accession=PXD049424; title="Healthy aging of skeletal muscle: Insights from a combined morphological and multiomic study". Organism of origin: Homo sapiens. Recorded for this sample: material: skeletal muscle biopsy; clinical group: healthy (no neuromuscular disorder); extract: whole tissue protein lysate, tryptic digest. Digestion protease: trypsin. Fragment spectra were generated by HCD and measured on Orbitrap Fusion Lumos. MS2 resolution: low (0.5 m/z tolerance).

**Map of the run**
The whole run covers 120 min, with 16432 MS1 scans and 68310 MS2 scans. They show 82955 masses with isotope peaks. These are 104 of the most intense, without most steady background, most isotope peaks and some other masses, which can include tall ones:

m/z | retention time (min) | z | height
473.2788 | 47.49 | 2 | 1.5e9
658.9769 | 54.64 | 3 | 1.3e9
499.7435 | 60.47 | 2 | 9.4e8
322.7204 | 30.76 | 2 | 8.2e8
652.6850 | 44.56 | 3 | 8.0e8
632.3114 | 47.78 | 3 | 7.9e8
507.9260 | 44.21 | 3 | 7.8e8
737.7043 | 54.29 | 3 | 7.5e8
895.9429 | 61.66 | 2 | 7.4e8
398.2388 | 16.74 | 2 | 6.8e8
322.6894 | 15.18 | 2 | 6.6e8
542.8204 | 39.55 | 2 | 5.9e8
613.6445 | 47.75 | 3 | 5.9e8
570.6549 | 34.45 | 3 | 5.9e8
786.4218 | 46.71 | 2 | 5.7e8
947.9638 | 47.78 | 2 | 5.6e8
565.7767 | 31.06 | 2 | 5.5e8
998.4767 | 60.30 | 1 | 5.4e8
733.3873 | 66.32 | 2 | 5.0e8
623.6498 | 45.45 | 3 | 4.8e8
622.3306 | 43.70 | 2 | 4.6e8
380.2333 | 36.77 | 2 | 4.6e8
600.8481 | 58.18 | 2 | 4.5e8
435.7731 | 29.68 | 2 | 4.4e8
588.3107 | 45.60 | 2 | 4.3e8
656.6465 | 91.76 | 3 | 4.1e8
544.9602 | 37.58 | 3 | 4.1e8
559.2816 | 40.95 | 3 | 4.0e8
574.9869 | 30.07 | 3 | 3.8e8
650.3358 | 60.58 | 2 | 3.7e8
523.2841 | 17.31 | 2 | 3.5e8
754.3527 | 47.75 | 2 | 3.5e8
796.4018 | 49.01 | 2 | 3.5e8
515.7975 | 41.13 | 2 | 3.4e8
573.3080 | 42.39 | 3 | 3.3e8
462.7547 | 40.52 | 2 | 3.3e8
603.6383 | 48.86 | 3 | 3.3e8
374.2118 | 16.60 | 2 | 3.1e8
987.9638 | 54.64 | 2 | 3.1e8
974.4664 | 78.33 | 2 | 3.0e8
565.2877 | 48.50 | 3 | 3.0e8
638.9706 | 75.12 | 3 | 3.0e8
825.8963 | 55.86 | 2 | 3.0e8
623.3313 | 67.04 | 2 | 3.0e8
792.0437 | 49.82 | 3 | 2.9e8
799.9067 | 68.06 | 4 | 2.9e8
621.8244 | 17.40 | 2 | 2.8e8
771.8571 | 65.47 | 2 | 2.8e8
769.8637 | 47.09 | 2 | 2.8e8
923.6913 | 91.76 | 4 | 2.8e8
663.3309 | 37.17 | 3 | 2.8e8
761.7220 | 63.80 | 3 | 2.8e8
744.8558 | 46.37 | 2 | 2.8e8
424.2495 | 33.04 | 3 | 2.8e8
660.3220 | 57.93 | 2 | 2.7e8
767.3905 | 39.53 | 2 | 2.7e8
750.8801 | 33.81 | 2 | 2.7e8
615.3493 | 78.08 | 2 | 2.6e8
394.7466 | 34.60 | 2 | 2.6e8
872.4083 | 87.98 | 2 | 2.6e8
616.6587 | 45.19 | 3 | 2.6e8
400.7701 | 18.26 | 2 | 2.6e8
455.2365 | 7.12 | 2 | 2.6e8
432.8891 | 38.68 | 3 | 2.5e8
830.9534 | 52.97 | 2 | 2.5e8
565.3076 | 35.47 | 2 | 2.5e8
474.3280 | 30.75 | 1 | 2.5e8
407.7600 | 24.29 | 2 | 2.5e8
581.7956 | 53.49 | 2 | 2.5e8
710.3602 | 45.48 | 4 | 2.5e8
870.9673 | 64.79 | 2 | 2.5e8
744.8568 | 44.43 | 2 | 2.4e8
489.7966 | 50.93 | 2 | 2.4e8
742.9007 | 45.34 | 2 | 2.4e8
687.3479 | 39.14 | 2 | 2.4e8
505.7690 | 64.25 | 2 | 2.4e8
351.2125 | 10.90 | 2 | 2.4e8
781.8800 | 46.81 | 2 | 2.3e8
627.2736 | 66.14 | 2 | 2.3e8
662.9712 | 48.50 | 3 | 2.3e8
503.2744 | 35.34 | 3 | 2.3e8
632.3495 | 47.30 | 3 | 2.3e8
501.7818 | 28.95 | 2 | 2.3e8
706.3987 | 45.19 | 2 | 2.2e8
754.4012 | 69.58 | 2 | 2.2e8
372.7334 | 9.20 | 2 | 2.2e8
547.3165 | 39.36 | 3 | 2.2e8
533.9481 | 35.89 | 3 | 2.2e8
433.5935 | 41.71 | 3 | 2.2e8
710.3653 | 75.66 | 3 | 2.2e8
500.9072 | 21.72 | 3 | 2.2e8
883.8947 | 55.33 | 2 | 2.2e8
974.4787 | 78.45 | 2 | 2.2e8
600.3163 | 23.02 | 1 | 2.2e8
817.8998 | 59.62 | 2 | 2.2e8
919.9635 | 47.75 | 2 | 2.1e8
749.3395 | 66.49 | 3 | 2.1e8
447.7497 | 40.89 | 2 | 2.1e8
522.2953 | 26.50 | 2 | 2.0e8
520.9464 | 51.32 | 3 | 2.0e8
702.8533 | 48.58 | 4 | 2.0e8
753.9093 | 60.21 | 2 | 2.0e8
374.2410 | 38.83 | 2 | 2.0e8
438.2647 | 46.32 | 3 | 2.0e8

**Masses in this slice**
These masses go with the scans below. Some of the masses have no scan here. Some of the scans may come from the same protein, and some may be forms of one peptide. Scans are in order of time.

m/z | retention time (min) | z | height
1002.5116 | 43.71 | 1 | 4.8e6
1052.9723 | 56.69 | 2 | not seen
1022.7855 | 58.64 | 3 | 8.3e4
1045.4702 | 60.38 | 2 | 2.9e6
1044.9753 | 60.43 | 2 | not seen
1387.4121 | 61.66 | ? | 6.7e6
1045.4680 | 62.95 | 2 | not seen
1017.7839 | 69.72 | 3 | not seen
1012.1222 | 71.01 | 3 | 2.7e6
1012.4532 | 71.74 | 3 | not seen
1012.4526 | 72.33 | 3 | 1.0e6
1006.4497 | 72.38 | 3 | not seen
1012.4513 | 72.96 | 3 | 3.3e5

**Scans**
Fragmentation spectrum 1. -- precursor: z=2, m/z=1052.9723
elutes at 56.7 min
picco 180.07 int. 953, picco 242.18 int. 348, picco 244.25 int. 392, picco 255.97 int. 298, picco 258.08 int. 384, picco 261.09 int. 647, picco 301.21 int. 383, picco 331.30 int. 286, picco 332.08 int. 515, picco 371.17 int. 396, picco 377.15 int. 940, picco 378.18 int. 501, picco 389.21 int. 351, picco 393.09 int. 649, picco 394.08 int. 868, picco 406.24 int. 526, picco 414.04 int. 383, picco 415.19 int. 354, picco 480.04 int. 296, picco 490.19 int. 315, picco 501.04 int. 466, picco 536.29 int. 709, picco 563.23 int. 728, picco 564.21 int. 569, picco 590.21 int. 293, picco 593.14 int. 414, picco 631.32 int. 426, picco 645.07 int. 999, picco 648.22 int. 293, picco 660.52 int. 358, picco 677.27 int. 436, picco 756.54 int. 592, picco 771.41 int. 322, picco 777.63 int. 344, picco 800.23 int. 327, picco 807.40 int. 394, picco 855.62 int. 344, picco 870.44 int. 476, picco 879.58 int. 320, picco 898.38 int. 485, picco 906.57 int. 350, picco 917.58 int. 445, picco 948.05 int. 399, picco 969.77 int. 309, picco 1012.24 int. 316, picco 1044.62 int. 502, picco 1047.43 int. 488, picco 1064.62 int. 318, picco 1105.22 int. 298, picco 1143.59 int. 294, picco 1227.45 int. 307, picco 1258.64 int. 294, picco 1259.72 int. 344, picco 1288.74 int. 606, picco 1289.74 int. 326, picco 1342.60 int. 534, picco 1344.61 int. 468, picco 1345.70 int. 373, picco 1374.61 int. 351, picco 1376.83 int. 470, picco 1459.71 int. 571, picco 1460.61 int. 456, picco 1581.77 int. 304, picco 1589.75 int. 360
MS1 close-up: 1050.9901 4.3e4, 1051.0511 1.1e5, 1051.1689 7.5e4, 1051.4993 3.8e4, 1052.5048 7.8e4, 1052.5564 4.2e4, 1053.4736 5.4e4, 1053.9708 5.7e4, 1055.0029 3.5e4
Top hit: LM[+15.9949]AGQEDSNGCINYEAFVK
Conf.: 0.90
Interpreted peaks:
393.09: y3
593.14: y5
756.54: y6
870.44: y7
1143.59: y10
1344.61: y12
1459.71: y13
261.09: b2
332.08: b3
389.21: b4
371.17: b4-H2O
1105.22: b11-NH3
1345.70: y12+i
1460.61: y13+i

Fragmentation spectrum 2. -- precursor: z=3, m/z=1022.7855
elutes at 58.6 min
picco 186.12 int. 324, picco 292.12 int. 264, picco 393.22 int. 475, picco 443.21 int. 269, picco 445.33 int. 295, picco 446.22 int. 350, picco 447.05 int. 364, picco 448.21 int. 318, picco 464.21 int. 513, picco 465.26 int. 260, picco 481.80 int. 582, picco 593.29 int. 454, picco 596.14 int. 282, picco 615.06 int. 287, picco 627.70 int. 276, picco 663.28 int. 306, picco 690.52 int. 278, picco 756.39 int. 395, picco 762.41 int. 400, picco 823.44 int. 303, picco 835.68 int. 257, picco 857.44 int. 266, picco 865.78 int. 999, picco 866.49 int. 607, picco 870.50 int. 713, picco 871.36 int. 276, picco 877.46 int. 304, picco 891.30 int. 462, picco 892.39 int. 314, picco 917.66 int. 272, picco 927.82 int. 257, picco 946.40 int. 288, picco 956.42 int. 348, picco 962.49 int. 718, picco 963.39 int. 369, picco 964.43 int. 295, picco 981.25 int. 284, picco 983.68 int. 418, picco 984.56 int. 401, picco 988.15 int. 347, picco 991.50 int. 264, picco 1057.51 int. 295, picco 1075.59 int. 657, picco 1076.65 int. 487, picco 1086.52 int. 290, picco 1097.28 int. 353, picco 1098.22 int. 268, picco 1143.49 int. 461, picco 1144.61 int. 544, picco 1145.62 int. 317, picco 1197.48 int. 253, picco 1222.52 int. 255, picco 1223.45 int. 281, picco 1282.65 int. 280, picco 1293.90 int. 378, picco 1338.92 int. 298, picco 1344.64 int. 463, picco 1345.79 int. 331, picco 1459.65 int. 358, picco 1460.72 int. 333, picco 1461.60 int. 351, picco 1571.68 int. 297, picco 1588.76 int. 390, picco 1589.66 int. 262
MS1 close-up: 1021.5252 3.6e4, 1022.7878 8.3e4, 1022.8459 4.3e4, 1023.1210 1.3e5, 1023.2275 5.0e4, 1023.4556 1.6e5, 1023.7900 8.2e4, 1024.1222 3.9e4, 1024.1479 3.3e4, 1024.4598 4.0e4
Against scan 1, the neutral mass is about 961.40 Da heavier. Shared peaks include scan 1's y3, y5, y6, y7, y10, y12 and y13. Shifted by that mass: scan 1's b2 to 1222.52 (b10 here).
Top hit: M[+15.9949]KEEEVEALM[+15.9949]AGQEDSNGCINYEAFVK
Conf.: 0.90
Interpreted peaks:
393.22: y3
464.21: y4
593.29: y5
756.39: y6
870.50: y7
983.68: y8
1086.52: y9
1143.49: y10
1344.64: y12
1459.65: y13
1588.76: y14
663.28: b5
762.41: b6
891.30: b7
481.80: b8²⁺
1075.59: b9
1222.52: b10
1571.68: y14-NH3
1057.51: b9-H2O
446.22: b7²⁺ or y4-H2O
962.49: b8 or b17²⁺
871.36: y7+i
892.39: b7+i
1076.65: b9+i
1345.79: y12+i
1589.66: y14+i

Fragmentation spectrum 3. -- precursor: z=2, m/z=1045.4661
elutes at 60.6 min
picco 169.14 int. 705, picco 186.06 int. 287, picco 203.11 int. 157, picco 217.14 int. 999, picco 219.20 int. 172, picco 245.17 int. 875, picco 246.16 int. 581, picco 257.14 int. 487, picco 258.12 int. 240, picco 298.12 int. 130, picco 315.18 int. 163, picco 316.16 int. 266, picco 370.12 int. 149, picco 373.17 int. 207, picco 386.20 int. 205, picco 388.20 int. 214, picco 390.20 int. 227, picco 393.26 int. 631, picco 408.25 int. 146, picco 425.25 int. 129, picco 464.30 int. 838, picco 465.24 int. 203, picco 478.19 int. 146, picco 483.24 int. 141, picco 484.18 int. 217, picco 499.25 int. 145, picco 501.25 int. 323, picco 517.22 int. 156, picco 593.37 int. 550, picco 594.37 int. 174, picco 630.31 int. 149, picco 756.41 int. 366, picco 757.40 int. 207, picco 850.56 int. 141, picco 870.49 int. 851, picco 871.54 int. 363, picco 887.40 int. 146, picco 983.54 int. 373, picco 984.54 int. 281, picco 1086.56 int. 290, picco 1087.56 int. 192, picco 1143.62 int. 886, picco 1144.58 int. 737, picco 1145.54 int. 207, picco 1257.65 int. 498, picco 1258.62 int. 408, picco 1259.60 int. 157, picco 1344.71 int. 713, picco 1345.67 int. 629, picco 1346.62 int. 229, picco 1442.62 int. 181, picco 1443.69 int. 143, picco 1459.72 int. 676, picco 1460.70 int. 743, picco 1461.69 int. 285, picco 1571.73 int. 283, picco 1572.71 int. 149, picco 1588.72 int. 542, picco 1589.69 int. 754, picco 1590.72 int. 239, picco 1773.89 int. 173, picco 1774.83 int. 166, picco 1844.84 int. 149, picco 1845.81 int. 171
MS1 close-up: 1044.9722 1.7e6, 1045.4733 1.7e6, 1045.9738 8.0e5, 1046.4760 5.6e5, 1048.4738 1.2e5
Relative to scan 1, the neutral mass is about 15.01 Da lighter. The peaks in common include that scan's y3, y5, y6, y7 and y10.
Top hit: LMAGQEDSN[+0.9840]GCINYEAFVK
Conf.: 0.75
Alternative assignments: LMAGQEDSNGCIN[+0.9840]YEAFVK (confidence 0.10); other (confidence 0.15)
Interpreted peaks for the leading candidate:
393.26: y3
464.30: y4
593.37: y5
756.41: y6
870.49: y7
983.54: y8
1086.56: y9
1143.62: y10
1258.62: y11
1345.67: y12
1460.70: y13
1589.69: y14
1774.83: y16
1845.81: y17
245.17: b2
316.16: b3
373.17: b4
501.25: b5
630.31: b6
1844.84: b17
1442.62: y13-H2O
1571.73: y14-H2O
850.56: y15-H2O²⁺
298.12: b3-H2O
483.24: b5-H2O
484.18: b5-NH3
217.14: a2
465.24: y4+i
594.37: y5+i
757.40: y6+i
871.54: y7+i
984.54: y8+i
1087.56: y9+i
1144.58: y10+i
1259.60: y11+i
1346.62: y12+i
1461.69: y13+i
1590.72: y14+i

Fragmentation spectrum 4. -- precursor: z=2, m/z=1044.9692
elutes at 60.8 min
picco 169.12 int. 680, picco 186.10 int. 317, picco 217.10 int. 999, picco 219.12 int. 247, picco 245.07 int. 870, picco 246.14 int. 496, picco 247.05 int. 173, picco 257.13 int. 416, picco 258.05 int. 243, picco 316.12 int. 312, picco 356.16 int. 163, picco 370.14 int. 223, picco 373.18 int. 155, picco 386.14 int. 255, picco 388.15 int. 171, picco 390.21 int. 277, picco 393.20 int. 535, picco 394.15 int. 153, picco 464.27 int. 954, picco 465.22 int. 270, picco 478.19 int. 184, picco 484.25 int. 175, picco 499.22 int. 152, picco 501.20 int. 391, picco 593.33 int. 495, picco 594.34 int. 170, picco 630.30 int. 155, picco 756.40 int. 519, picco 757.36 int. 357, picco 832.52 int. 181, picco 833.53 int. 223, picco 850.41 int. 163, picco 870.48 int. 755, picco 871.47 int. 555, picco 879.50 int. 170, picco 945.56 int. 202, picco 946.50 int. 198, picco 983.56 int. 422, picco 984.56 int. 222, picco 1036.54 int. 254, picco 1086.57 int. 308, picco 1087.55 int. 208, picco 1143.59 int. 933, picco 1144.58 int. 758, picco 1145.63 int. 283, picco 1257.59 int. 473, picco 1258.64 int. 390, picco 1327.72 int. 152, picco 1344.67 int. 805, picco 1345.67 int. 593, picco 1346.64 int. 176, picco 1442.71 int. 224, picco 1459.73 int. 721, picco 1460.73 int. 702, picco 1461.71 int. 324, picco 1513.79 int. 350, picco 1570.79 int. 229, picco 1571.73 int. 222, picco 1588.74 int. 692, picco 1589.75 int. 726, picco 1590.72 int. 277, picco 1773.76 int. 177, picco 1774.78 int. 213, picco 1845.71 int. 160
Relative to scan 1, the neutral mass is about 16.01 Da lighter. Shared peaks include scan 1's y3, y5, y6, y7, y10, y12 and y13. Moved by the same mass: scan 1's b2 to 245.07, b3 to 316.12, b4 to 373.18.
Top hit: LMAGQEDSNGCINYEAFVK
Conf.: 0.90
Interpreted peaks:
393.20: y3
464.27: y4
593.33: y5
756.40: y6
870.48: y7
983.56: y8
1086.57: y9
1143.59: y10
1257.59: y11
1344.67: y12
1459.73: y13
1588.74: y14
1773.76: y16
245.07: b2
316.12: b3
373.18: b4
501.20: b5
630.30: b6
832.52: b8
1442.71: y13-NH3
356.16: b4-NH3
484.25: b5-NH3
217.10: a2
394.15: y3+i
465.22: y4+i
594.34: y5+i
984.56: y8+i
1087.55: y9+i
1144.58: y10+i
1258.64: y11+i
1345.67: y12+i
1460.73: y13+i
1589.75: y14+i
1774.78: y16+i

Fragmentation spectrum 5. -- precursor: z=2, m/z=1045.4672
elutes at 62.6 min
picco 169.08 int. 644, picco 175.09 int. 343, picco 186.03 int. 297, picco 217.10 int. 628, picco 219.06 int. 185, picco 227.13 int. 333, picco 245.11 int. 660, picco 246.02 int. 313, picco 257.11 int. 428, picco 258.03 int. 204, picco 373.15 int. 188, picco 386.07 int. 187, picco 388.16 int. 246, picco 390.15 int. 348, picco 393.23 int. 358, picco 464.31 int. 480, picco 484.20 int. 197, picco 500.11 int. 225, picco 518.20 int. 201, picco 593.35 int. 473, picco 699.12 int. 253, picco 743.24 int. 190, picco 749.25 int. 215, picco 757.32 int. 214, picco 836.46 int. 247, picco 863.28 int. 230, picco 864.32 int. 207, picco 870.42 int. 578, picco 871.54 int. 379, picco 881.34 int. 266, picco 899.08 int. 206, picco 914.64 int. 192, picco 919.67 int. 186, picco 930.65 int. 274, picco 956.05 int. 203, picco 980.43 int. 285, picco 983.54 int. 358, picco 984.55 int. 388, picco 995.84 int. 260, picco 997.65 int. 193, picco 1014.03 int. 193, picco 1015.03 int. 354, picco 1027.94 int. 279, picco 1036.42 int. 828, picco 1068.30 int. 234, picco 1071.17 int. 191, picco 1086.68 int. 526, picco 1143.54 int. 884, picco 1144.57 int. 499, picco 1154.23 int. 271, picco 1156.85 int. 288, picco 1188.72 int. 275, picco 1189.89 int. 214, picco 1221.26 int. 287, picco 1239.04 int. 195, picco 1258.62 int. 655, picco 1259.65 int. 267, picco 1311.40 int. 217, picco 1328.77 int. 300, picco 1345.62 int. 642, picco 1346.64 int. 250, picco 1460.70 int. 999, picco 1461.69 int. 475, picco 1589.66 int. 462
Relative to scan 4, this peptide measures about 1.00 Da heavier. Shared peaks include that scan's b4, y3, y4, y5, y7, y8, y9 and y10.
Top hit: LMAGQEDSN[+0.9840]GCINYEAFVK
Conf.: 0.80
Alternative assignments: other (confidence 0.20)
Interpreted peaks:
393.23: y3
464.31: y4
593.35: y5
870.42: y7
983.54: y8
1086.68: y9
1143.54: y10
1258.62: y11
1345.62: y12
1460.70: y13
1589.66: y14
245.11: b2
373.15: b4
914.64: y17-H2O²⁺
227.13: b2-H2O
484.20: b5-NH3
217.10: a2
1036.42: p-H2O²⁺
871.54: y7+i
1144.57: y10+i
1259.65: y11+i
1346.64: y12+i
1461.69: y13+i

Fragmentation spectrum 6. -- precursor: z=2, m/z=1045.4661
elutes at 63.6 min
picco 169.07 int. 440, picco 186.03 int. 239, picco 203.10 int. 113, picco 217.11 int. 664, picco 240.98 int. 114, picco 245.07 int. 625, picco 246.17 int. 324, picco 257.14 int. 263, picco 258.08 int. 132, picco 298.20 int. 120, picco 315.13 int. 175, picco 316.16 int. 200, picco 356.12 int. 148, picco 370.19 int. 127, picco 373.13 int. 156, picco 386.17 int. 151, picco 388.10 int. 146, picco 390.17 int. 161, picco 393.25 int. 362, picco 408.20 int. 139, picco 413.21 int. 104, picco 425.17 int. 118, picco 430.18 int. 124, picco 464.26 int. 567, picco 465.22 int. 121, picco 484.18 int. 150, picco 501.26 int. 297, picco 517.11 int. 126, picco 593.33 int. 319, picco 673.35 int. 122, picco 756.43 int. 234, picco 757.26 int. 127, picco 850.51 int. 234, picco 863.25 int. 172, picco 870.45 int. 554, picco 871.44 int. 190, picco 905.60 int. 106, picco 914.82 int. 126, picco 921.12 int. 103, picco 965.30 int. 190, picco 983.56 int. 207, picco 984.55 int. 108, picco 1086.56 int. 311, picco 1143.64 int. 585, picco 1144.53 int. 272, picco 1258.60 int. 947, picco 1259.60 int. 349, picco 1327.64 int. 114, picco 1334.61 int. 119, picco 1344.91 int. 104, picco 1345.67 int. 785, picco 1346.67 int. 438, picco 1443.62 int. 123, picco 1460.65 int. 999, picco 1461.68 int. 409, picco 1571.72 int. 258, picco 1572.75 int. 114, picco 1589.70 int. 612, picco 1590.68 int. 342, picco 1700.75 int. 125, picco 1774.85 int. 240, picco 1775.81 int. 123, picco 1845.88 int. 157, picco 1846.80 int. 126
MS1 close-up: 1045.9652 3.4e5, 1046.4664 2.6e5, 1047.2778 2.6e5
Relative to scan 4, the neutral mass is about 0.99 Da heavier. The peaks in common include that scan's y3, y4, y5, y6, y7, y8, y9 and y10.
Top hit: LMAGQEDSN[+0.9840]GCINYEAFVK
Conf.: 0.90
Interpreted peaks:
393.25: y3
464.26: y4
593.33: y5
756.43: y6
870.45: y7
983.56: y8
1086.56: y9
1143.64: y10
1258.60: y11
1345.67: y12
673.35: y12²⁺
1460.65: y13
1589.70: y14
1774.85: y16
1845.88: y17
245.07: b2
316.16: b3
373.13: b4
501.26: b5
1334.61: b13
1327.64: y12-H2O
1443.62: y13-NH3
1571.72: y14-H2O
1700.75: y15-NH3
850.51: y15-H2O²⁺
298.20: b3-H2O
484.18: b5-NH3
217.11: a2
465.22: y4+i
757.26: y6+i
871.44: y7+i
984.55: y8+i
1144.53: y10+i
1259.60: y11+i
1346.67: y12+i
1461.68: y13+i
1572.75: y14-H2O+i
1590.68: y14+i
1775.81: y16+i
1846.80: y17+i

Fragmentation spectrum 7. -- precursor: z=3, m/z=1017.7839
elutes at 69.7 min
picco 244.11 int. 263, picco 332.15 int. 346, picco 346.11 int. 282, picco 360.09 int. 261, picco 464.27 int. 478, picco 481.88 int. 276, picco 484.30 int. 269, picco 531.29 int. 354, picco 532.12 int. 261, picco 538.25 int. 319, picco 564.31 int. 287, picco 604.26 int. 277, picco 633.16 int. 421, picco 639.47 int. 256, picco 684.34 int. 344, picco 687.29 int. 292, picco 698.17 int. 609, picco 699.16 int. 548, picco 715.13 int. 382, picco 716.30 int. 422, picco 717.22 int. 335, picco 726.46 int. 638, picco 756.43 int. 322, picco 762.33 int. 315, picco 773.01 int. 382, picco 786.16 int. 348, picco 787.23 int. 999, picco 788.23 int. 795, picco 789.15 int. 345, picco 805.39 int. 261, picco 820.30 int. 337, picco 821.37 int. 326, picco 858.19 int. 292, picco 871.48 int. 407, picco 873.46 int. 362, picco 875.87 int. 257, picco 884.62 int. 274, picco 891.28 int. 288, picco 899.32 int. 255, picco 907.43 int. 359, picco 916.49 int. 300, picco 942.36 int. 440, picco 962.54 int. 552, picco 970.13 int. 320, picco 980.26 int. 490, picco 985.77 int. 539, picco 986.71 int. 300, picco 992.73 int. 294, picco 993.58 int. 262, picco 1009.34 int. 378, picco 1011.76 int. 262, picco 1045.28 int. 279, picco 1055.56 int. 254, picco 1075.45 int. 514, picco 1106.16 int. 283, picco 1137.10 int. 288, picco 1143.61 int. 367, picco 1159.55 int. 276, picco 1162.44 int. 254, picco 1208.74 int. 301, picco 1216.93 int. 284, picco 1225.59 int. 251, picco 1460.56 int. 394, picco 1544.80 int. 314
Against scan 2, the neutral mass is about 15.00 Da lighter. Recurring here: scan 2's b6, b7, b8²⁺, b9, y4, y6 and y10.
Top hit: M[+15.9949]KEEEVEALMAGQEDSN[+0.9840]GCINYEAFVK
Conf.: 0.70
Alternative assignments: M[+15.9949]KEEEVEALMAGQEDSNGCIN[+0.9840]YEAFVK (confidence 0.15); M[+15.9949]KEEEVEALMAGQEDSNGCINYEAFVK as its M+1 isotope (confidence 0.05); other (confidence 0.10)
Interpreted peaks for the leading candidate:
464.27: y4
756.43: y6
1143.61: y10
1460.56: y13
1045.28: y19²⁺
332.15: b5²⁺
762.33: b6
891.28: b7
962.54: b8
481.88: b8²⁺
1075.45: b9
538.25: b9²⁺
604.26: b10²⁺
639.47: b11²⁺
1011.76: p-H2O³⁺

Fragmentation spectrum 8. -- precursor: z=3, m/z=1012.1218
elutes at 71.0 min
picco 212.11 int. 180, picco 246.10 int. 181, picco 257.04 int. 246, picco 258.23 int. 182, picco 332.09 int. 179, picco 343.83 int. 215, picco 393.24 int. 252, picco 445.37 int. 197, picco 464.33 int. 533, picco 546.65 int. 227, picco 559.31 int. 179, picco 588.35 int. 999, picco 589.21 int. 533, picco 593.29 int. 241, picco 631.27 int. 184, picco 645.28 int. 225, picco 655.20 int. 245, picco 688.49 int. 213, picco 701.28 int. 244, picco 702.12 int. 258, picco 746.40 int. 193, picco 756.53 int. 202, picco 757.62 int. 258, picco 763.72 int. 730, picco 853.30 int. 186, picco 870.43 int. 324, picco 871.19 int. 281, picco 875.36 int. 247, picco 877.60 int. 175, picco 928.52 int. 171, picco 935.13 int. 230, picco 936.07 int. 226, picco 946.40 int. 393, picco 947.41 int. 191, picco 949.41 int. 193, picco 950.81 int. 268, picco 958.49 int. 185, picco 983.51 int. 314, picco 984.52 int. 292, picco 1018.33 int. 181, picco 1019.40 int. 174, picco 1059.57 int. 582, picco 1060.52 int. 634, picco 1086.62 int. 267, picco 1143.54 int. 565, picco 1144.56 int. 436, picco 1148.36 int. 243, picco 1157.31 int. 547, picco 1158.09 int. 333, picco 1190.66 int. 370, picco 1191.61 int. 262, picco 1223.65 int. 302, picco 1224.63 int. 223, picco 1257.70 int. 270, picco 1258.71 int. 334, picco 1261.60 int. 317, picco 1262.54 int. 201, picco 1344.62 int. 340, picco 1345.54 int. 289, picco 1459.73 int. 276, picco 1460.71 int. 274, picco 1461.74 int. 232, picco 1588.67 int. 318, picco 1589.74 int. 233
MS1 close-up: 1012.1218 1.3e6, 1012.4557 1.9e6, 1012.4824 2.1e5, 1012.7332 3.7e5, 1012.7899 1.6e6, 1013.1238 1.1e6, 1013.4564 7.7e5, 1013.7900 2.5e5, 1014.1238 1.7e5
Relative to scan 2, the neutral mass is about 31.99 Da lighter. Shared peaks include that scan's y6, y7, y8, y9, y10, y12, y13 and y14. Moved by the same mass: scan 2's b10 to 1190.66.
Top hit: MKEEEVEALMAGQEDSNGCINYEAFVK
Conf.: 0.90
Interpreted peaks:
246.10: y2
393.24: y3
464.33: y4
593.29: y5
756.53: y6
870.43: y7
983.51: y8
1086.62: y9
1143.54: y10
1257.70: y11
1344.62: y12
1459.73: y13
1588.67: y14
746.40: b6
875.36: b7
1059.57: b9
1190.66: b10
1261.60: b11
631.27: b11²⁺
946.40: b8 or b17²⁺
1144.56: y10+i
1191.61: b10+i
1262.54: b11+i
1345.54: y12+i
1460.71: y13+i
1589.74: y14+i

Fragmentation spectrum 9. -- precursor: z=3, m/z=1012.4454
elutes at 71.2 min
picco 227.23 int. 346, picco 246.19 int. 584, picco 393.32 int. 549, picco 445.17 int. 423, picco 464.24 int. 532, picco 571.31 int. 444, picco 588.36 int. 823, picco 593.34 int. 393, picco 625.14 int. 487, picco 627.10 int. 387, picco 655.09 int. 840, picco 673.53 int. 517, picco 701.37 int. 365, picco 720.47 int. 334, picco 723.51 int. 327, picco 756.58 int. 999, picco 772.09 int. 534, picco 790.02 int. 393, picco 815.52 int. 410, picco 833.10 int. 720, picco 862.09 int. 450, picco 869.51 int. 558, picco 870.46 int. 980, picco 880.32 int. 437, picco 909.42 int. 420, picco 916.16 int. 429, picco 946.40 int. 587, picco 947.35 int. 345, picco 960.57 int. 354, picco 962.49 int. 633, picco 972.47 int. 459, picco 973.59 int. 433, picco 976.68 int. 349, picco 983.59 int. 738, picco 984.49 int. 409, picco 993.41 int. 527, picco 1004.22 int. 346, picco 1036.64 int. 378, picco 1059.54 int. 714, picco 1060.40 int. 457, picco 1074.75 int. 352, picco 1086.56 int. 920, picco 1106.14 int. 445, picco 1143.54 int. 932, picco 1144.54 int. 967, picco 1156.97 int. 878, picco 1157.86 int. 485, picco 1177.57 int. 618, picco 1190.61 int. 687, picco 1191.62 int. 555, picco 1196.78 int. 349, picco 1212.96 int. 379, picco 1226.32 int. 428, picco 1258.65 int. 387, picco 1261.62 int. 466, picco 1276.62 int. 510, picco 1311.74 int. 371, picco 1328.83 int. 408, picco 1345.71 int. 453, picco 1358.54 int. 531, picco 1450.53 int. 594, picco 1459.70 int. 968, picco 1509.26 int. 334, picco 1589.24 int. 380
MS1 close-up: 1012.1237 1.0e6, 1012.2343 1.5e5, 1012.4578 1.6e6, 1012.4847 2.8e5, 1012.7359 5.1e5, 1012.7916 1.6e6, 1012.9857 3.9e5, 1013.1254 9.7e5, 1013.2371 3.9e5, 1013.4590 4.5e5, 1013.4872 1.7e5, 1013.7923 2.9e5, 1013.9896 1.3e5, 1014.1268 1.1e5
Relative to scan 8, this peptide measures about 0.97 Da heavier. The peaks in common include scan 8's y2, y3, y4, y5, y7, y8, y9 and y10.
Top hit: MKEEEVEALMAGQEDSN[+0.9840]GCINYEAFVK
Conf.: 0.80
Alternative assignments: other (confidence 0.20)
Interpreted peaks:
246.19: y2
393.32: y3
464.24: y4
593.34: y5
870.46: y7
983.59: y8
1086.56: y9
1143.54: y10
1258.65: y11
1345.71: y12
946.40: b8
1059.54: b9
1190.61: b10
1261.62: b11
947.35: b8+i
984.49: y8+i
1060.40: b9+i
1191.62: b10+i

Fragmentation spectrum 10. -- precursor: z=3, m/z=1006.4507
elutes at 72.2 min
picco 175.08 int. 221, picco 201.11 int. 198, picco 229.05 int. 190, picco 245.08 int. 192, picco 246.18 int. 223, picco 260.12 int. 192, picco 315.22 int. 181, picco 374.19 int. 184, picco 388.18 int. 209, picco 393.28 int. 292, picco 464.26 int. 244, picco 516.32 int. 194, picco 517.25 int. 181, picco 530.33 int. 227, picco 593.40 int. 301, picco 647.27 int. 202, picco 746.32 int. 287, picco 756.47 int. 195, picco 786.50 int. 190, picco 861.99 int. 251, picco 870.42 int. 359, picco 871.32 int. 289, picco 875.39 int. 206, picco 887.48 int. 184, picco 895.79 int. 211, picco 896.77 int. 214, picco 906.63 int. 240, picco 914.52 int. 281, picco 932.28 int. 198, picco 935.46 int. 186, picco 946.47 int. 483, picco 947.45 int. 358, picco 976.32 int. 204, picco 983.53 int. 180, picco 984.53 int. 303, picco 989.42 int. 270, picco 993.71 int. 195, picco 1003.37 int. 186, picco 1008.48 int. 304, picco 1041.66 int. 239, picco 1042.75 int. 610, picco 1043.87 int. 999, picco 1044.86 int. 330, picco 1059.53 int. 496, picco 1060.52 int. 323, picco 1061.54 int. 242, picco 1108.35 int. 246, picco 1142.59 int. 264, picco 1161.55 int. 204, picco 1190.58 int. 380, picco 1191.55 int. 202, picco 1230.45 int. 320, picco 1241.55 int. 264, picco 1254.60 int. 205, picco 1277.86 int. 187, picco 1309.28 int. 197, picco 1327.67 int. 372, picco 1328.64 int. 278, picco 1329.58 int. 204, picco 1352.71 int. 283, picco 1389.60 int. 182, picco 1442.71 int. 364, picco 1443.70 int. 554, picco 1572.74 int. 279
Top hit: MKEEEVEALMAGQEDSN[-17.0265]GCINYEAFVK
Conf.: 0.35
Alternative assignments: other (confidence 0.65)
Interpreted peaks:
246.18: y2
393.28: y3
464.26: y4
593.40: y5
756.47: y6
870.42: y7
983.53: y8
1327.67: y12
1442.71: y13
786.50: y14²⁺
914.52: y17²⁺
1443.70: y26²⁺
647.27: b5
746.32: b6
875.39: b7
946.47: b8
1059.53: b9
530.33: b9²⁺
1190.58: b10
1277.86: b23²⁺
1241.55: y23-H2O²⁺
947.45: b8+i
1060.52: b9+i
1191.55: b10+i
1328.64: y12+i

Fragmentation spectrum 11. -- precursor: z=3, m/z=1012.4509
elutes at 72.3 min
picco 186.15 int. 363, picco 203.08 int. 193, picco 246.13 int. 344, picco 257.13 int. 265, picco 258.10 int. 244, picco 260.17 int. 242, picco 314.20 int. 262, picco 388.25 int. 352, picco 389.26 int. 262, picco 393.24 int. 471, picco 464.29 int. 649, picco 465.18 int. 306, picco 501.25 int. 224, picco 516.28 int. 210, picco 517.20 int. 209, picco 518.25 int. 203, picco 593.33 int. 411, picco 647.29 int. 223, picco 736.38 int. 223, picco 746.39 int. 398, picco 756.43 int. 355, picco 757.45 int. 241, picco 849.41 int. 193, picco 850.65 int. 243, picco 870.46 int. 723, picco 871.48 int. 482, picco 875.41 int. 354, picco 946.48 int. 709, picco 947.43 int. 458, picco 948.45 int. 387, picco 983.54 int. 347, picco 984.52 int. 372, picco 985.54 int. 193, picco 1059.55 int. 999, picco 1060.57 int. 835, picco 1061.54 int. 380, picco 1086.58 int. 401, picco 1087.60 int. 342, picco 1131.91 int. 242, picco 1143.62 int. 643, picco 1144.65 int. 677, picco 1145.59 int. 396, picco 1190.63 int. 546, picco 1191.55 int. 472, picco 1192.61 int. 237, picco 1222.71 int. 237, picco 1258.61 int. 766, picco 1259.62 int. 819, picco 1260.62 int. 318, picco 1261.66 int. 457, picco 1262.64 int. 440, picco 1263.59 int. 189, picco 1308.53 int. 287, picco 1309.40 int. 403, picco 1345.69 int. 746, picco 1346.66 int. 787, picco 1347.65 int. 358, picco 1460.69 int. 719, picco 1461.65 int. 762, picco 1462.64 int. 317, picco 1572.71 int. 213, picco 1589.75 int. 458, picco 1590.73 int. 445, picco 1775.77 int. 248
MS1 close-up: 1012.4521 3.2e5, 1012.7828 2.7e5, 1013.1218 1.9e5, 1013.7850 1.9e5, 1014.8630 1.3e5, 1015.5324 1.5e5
Compared with scan 8, the neutral mass is about 0.99 Da heavier. Shared peaks include scan 8's y3, y4, y5, y6, y7, y8, y9 and y10.
Top hit: MKEEEVEALMAGQEDSN[+0.9840]GCINYEAFVK
Conf.: 0.75
Alternative assignments: MKEEEVEALMAGQEDSNGCIN[+0.9840]YEAFVK (confidence 0.15)
Interpreted peaks for the leading candidate:
246.13: y2
393.24: y3
464.29: y4
593.33: y5
756.43: y6
870.46: y7
983.54: y8
1086.58: y9
1143.62: y10
1258.61: y11
1345.69: y12
1460.69: y13
1589.75: y14
1259.62: y23²⁺
260.17: b2
647.29: b5
746.39: b6
875.41: b7
946.48: b8
1059.55: b9
1190.63: b10
1261.66: b11
1572.71: y14-NH3
850.65: y15-H2O²⁺
501.25: b4-NH3
1131.91: b21-H2O²⁺ or b21-NH3²⁺
871.48: y7+i
947.43: b8+i
1060.57: b9+i
1087.60: y9+i
1191.55: b10+i
1262.64: b11+i
1346.66: y12+i
1461.65: y13+i
1590.73: y14+i

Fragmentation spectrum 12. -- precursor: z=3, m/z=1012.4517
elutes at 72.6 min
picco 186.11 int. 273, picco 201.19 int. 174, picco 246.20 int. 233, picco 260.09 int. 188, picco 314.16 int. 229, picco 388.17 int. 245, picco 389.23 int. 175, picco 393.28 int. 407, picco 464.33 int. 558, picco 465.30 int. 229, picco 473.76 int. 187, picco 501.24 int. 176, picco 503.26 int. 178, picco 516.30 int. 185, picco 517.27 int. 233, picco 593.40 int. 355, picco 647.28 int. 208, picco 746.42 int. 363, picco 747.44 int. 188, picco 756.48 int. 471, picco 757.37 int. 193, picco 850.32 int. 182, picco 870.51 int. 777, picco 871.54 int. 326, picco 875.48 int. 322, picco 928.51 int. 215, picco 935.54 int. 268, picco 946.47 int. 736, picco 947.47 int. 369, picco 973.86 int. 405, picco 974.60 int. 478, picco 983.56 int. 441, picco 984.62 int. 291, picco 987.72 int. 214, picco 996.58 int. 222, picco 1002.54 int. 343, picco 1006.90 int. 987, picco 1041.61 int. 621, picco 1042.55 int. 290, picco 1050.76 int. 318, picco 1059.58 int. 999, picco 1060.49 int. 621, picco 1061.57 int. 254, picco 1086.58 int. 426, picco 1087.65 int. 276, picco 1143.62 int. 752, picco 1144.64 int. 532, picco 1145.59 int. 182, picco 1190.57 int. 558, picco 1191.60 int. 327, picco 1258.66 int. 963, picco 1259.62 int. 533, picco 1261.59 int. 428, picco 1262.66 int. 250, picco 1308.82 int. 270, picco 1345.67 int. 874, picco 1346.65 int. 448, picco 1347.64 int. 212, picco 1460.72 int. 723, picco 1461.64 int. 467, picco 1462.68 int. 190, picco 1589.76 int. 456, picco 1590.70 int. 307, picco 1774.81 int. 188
Against scan 8, this peptide measures about 0.99 Da heavier. Recurring here: scan 8's y3, y4, y5, y6, y7, y8, y9 and y10.
Top hit: MKEEEVEALMAGQEDSN[+0.9840]GCINYEAFVK
Conf.: 0.80
Alternative assignments: MKEEEVEALMAGQEDSNGCIN[+0.9840]YEAFVK (confidence 0.10)
Interpreted peaks for the leading candidate:
246.20: y2
393.28: y3
464.33: y4
593.40: y5
756.48: y6
870.51: y7
983.56: y8
1086.58: y9
1143.62: y10
1258.66: y11
1345.67: y12
1460.72: y13
1589.76: y14
1774.81: y16
647.28: b5
746.42: b6
875.48: b7
946.47: b8
473.76: b8²⁺
1059.58: b9
1190.57: b10
1261.59: b11
501.24: b4-NH3
928.51: b8-H2O
260.09: b2 or b4²⁺
1006.90: p-H2O³⁺
465.30: y4+i
747.44: b6+i
757.37: y6+i
871.54: y7+i
947.47: b8+i
984.62: y8+i
1060.49: b9+i
1087.65: y9+i
1144.64: y10+i
1191.60: b10+i
1262.66: b11+i
1346.65: y12+i
1461.64: y13+i
1590.70: y14+i

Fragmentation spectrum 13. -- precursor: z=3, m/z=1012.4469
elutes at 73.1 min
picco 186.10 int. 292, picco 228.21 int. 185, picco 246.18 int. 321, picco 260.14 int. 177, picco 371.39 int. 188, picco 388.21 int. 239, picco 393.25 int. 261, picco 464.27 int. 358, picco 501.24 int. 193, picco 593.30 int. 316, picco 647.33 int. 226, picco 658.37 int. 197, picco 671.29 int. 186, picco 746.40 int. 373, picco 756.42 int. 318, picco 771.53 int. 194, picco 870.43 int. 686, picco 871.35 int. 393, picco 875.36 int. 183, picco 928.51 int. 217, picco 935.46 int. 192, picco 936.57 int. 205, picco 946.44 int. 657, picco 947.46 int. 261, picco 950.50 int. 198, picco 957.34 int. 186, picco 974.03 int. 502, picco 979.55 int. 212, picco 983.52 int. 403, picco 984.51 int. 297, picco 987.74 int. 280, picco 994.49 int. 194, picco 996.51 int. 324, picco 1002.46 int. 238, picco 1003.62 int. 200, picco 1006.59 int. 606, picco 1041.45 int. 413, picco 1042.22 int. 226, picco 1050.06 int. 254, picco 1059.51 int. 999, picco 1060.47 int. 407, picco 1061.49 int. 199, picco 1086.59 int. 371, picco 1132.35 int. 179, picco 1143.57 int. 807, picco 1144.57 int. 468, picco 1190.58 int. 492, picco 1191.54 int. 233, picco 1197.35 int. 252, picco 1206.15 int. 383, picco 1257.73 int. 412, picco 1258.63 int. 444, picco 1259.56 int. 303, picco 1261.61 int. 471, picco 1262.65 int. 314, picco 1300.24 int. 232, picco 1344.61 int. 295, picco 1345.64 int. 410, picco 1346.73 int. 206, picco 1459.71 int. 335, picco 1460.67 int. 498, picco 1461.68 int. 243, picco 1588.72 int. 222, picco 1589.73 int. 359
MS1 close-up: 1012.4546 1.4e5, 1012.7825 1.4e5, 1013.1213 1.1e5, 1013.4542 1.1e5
Against scan 8, this peptide measures about 0.98 Da heavier. Shared peaks include that scan's y3, y4, y5, y6, y7, y8, y9 and y10.
Top hit: MKEEEVEALMAGQEDSN[+0.9840]GCINYEAFVK
Conf.: 0.75
Alternative assignments: other (confidence 0.25)
Interpreted peaks:
246.18: y2
393.25: y3
464.27: y4
593.30: y5
756.42: y6
870.43: y7
983.52: y8
1086.59: y9
1143.57: y10
1258.63: y11
1345.64: y12
1460.67: y13
1589.73: y14
260.14: b2
647.33: b5
746.40: b6
875.36: b7
946.44: b8
1059.51: b9
1190.58: b10
1261.61: b11
228.21: y2-H2O
501.24: b4-NH3
928.51: b8-H2O
1006.59: p-H2O³⁺
871.35: y7+i
947.46: b8+i
984.51: y8+i
1060.47: b9+i
1144.57: y10+i
1191.54: b10+i
1262.65: b11+i
1346.73: y12+i
1461.68: y13+i

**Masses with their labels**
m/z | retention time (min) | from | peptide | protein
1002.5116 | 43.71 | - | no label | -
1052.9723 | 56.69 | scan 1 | LM[+15.9949]AGQEDSNGCINYEAFVK | MYL1 (or a close relative)
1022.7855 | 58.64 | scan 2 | M[+15.9949]KEEEVEALM[+15.9949]AGQEDSNGCINYEAFVK | MYL1
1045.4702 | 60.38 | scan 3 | LMAGQEDSN[+0.9840]GCINYEAFVK (site uncertain) | MYL1 (or a close relative)
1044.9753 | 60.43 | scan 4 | LMAGQEDSNGCINYEAFVK | MYL1 (or a close relative)
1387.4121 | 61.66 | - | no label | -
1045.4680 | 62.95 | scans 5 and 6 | LMAGQEDSN[+0.9840]GCINYEAFVK | MYL1 (or a close relative)
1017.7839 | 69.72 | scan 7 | M[+15.9949]KEEEVEALMAGQEDSN[+0.9840]GCINYEAFVK (modification uncertain) | MYL1
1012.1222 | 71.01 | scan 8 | MKEEEVEALMAGQEDSNGCINYEAFVK | MYL1
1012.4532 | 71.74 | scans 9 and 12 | MKEEEVEALMAGQEDSN[+0.9840]GCINYEAFVK (uncertain) | MYL1, if the peptide is right
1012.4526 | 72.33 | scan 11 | MKEEEVEALMAGQEDSN[+0.9840]GCINYEAFVK (site uncertain) | MYL1
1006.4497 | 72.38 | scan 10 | MKEEEVEALMAGQEDSN[-17.0265]GCINYEAFVK (only a guess) | MYL1, if the peptide is right
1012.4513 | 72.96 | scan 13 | MKEEEVEALMAGQEDSN[+0.9840]GCINYEAFVK (uncertain) | MYL1, if the peptide is right

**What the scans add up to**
- Scans 1, 2, 3, 4, 6, 7, 8, 11 and 12: 2 peptides of Myosin light chain 1/3, skeletal muscle isoform (MYL1, P05976). These scans cover residues 163-189 of its 194 residues. 1 of the peptides could also come from a close relative. Scans 5, 9, 10 and 13 may belong here too.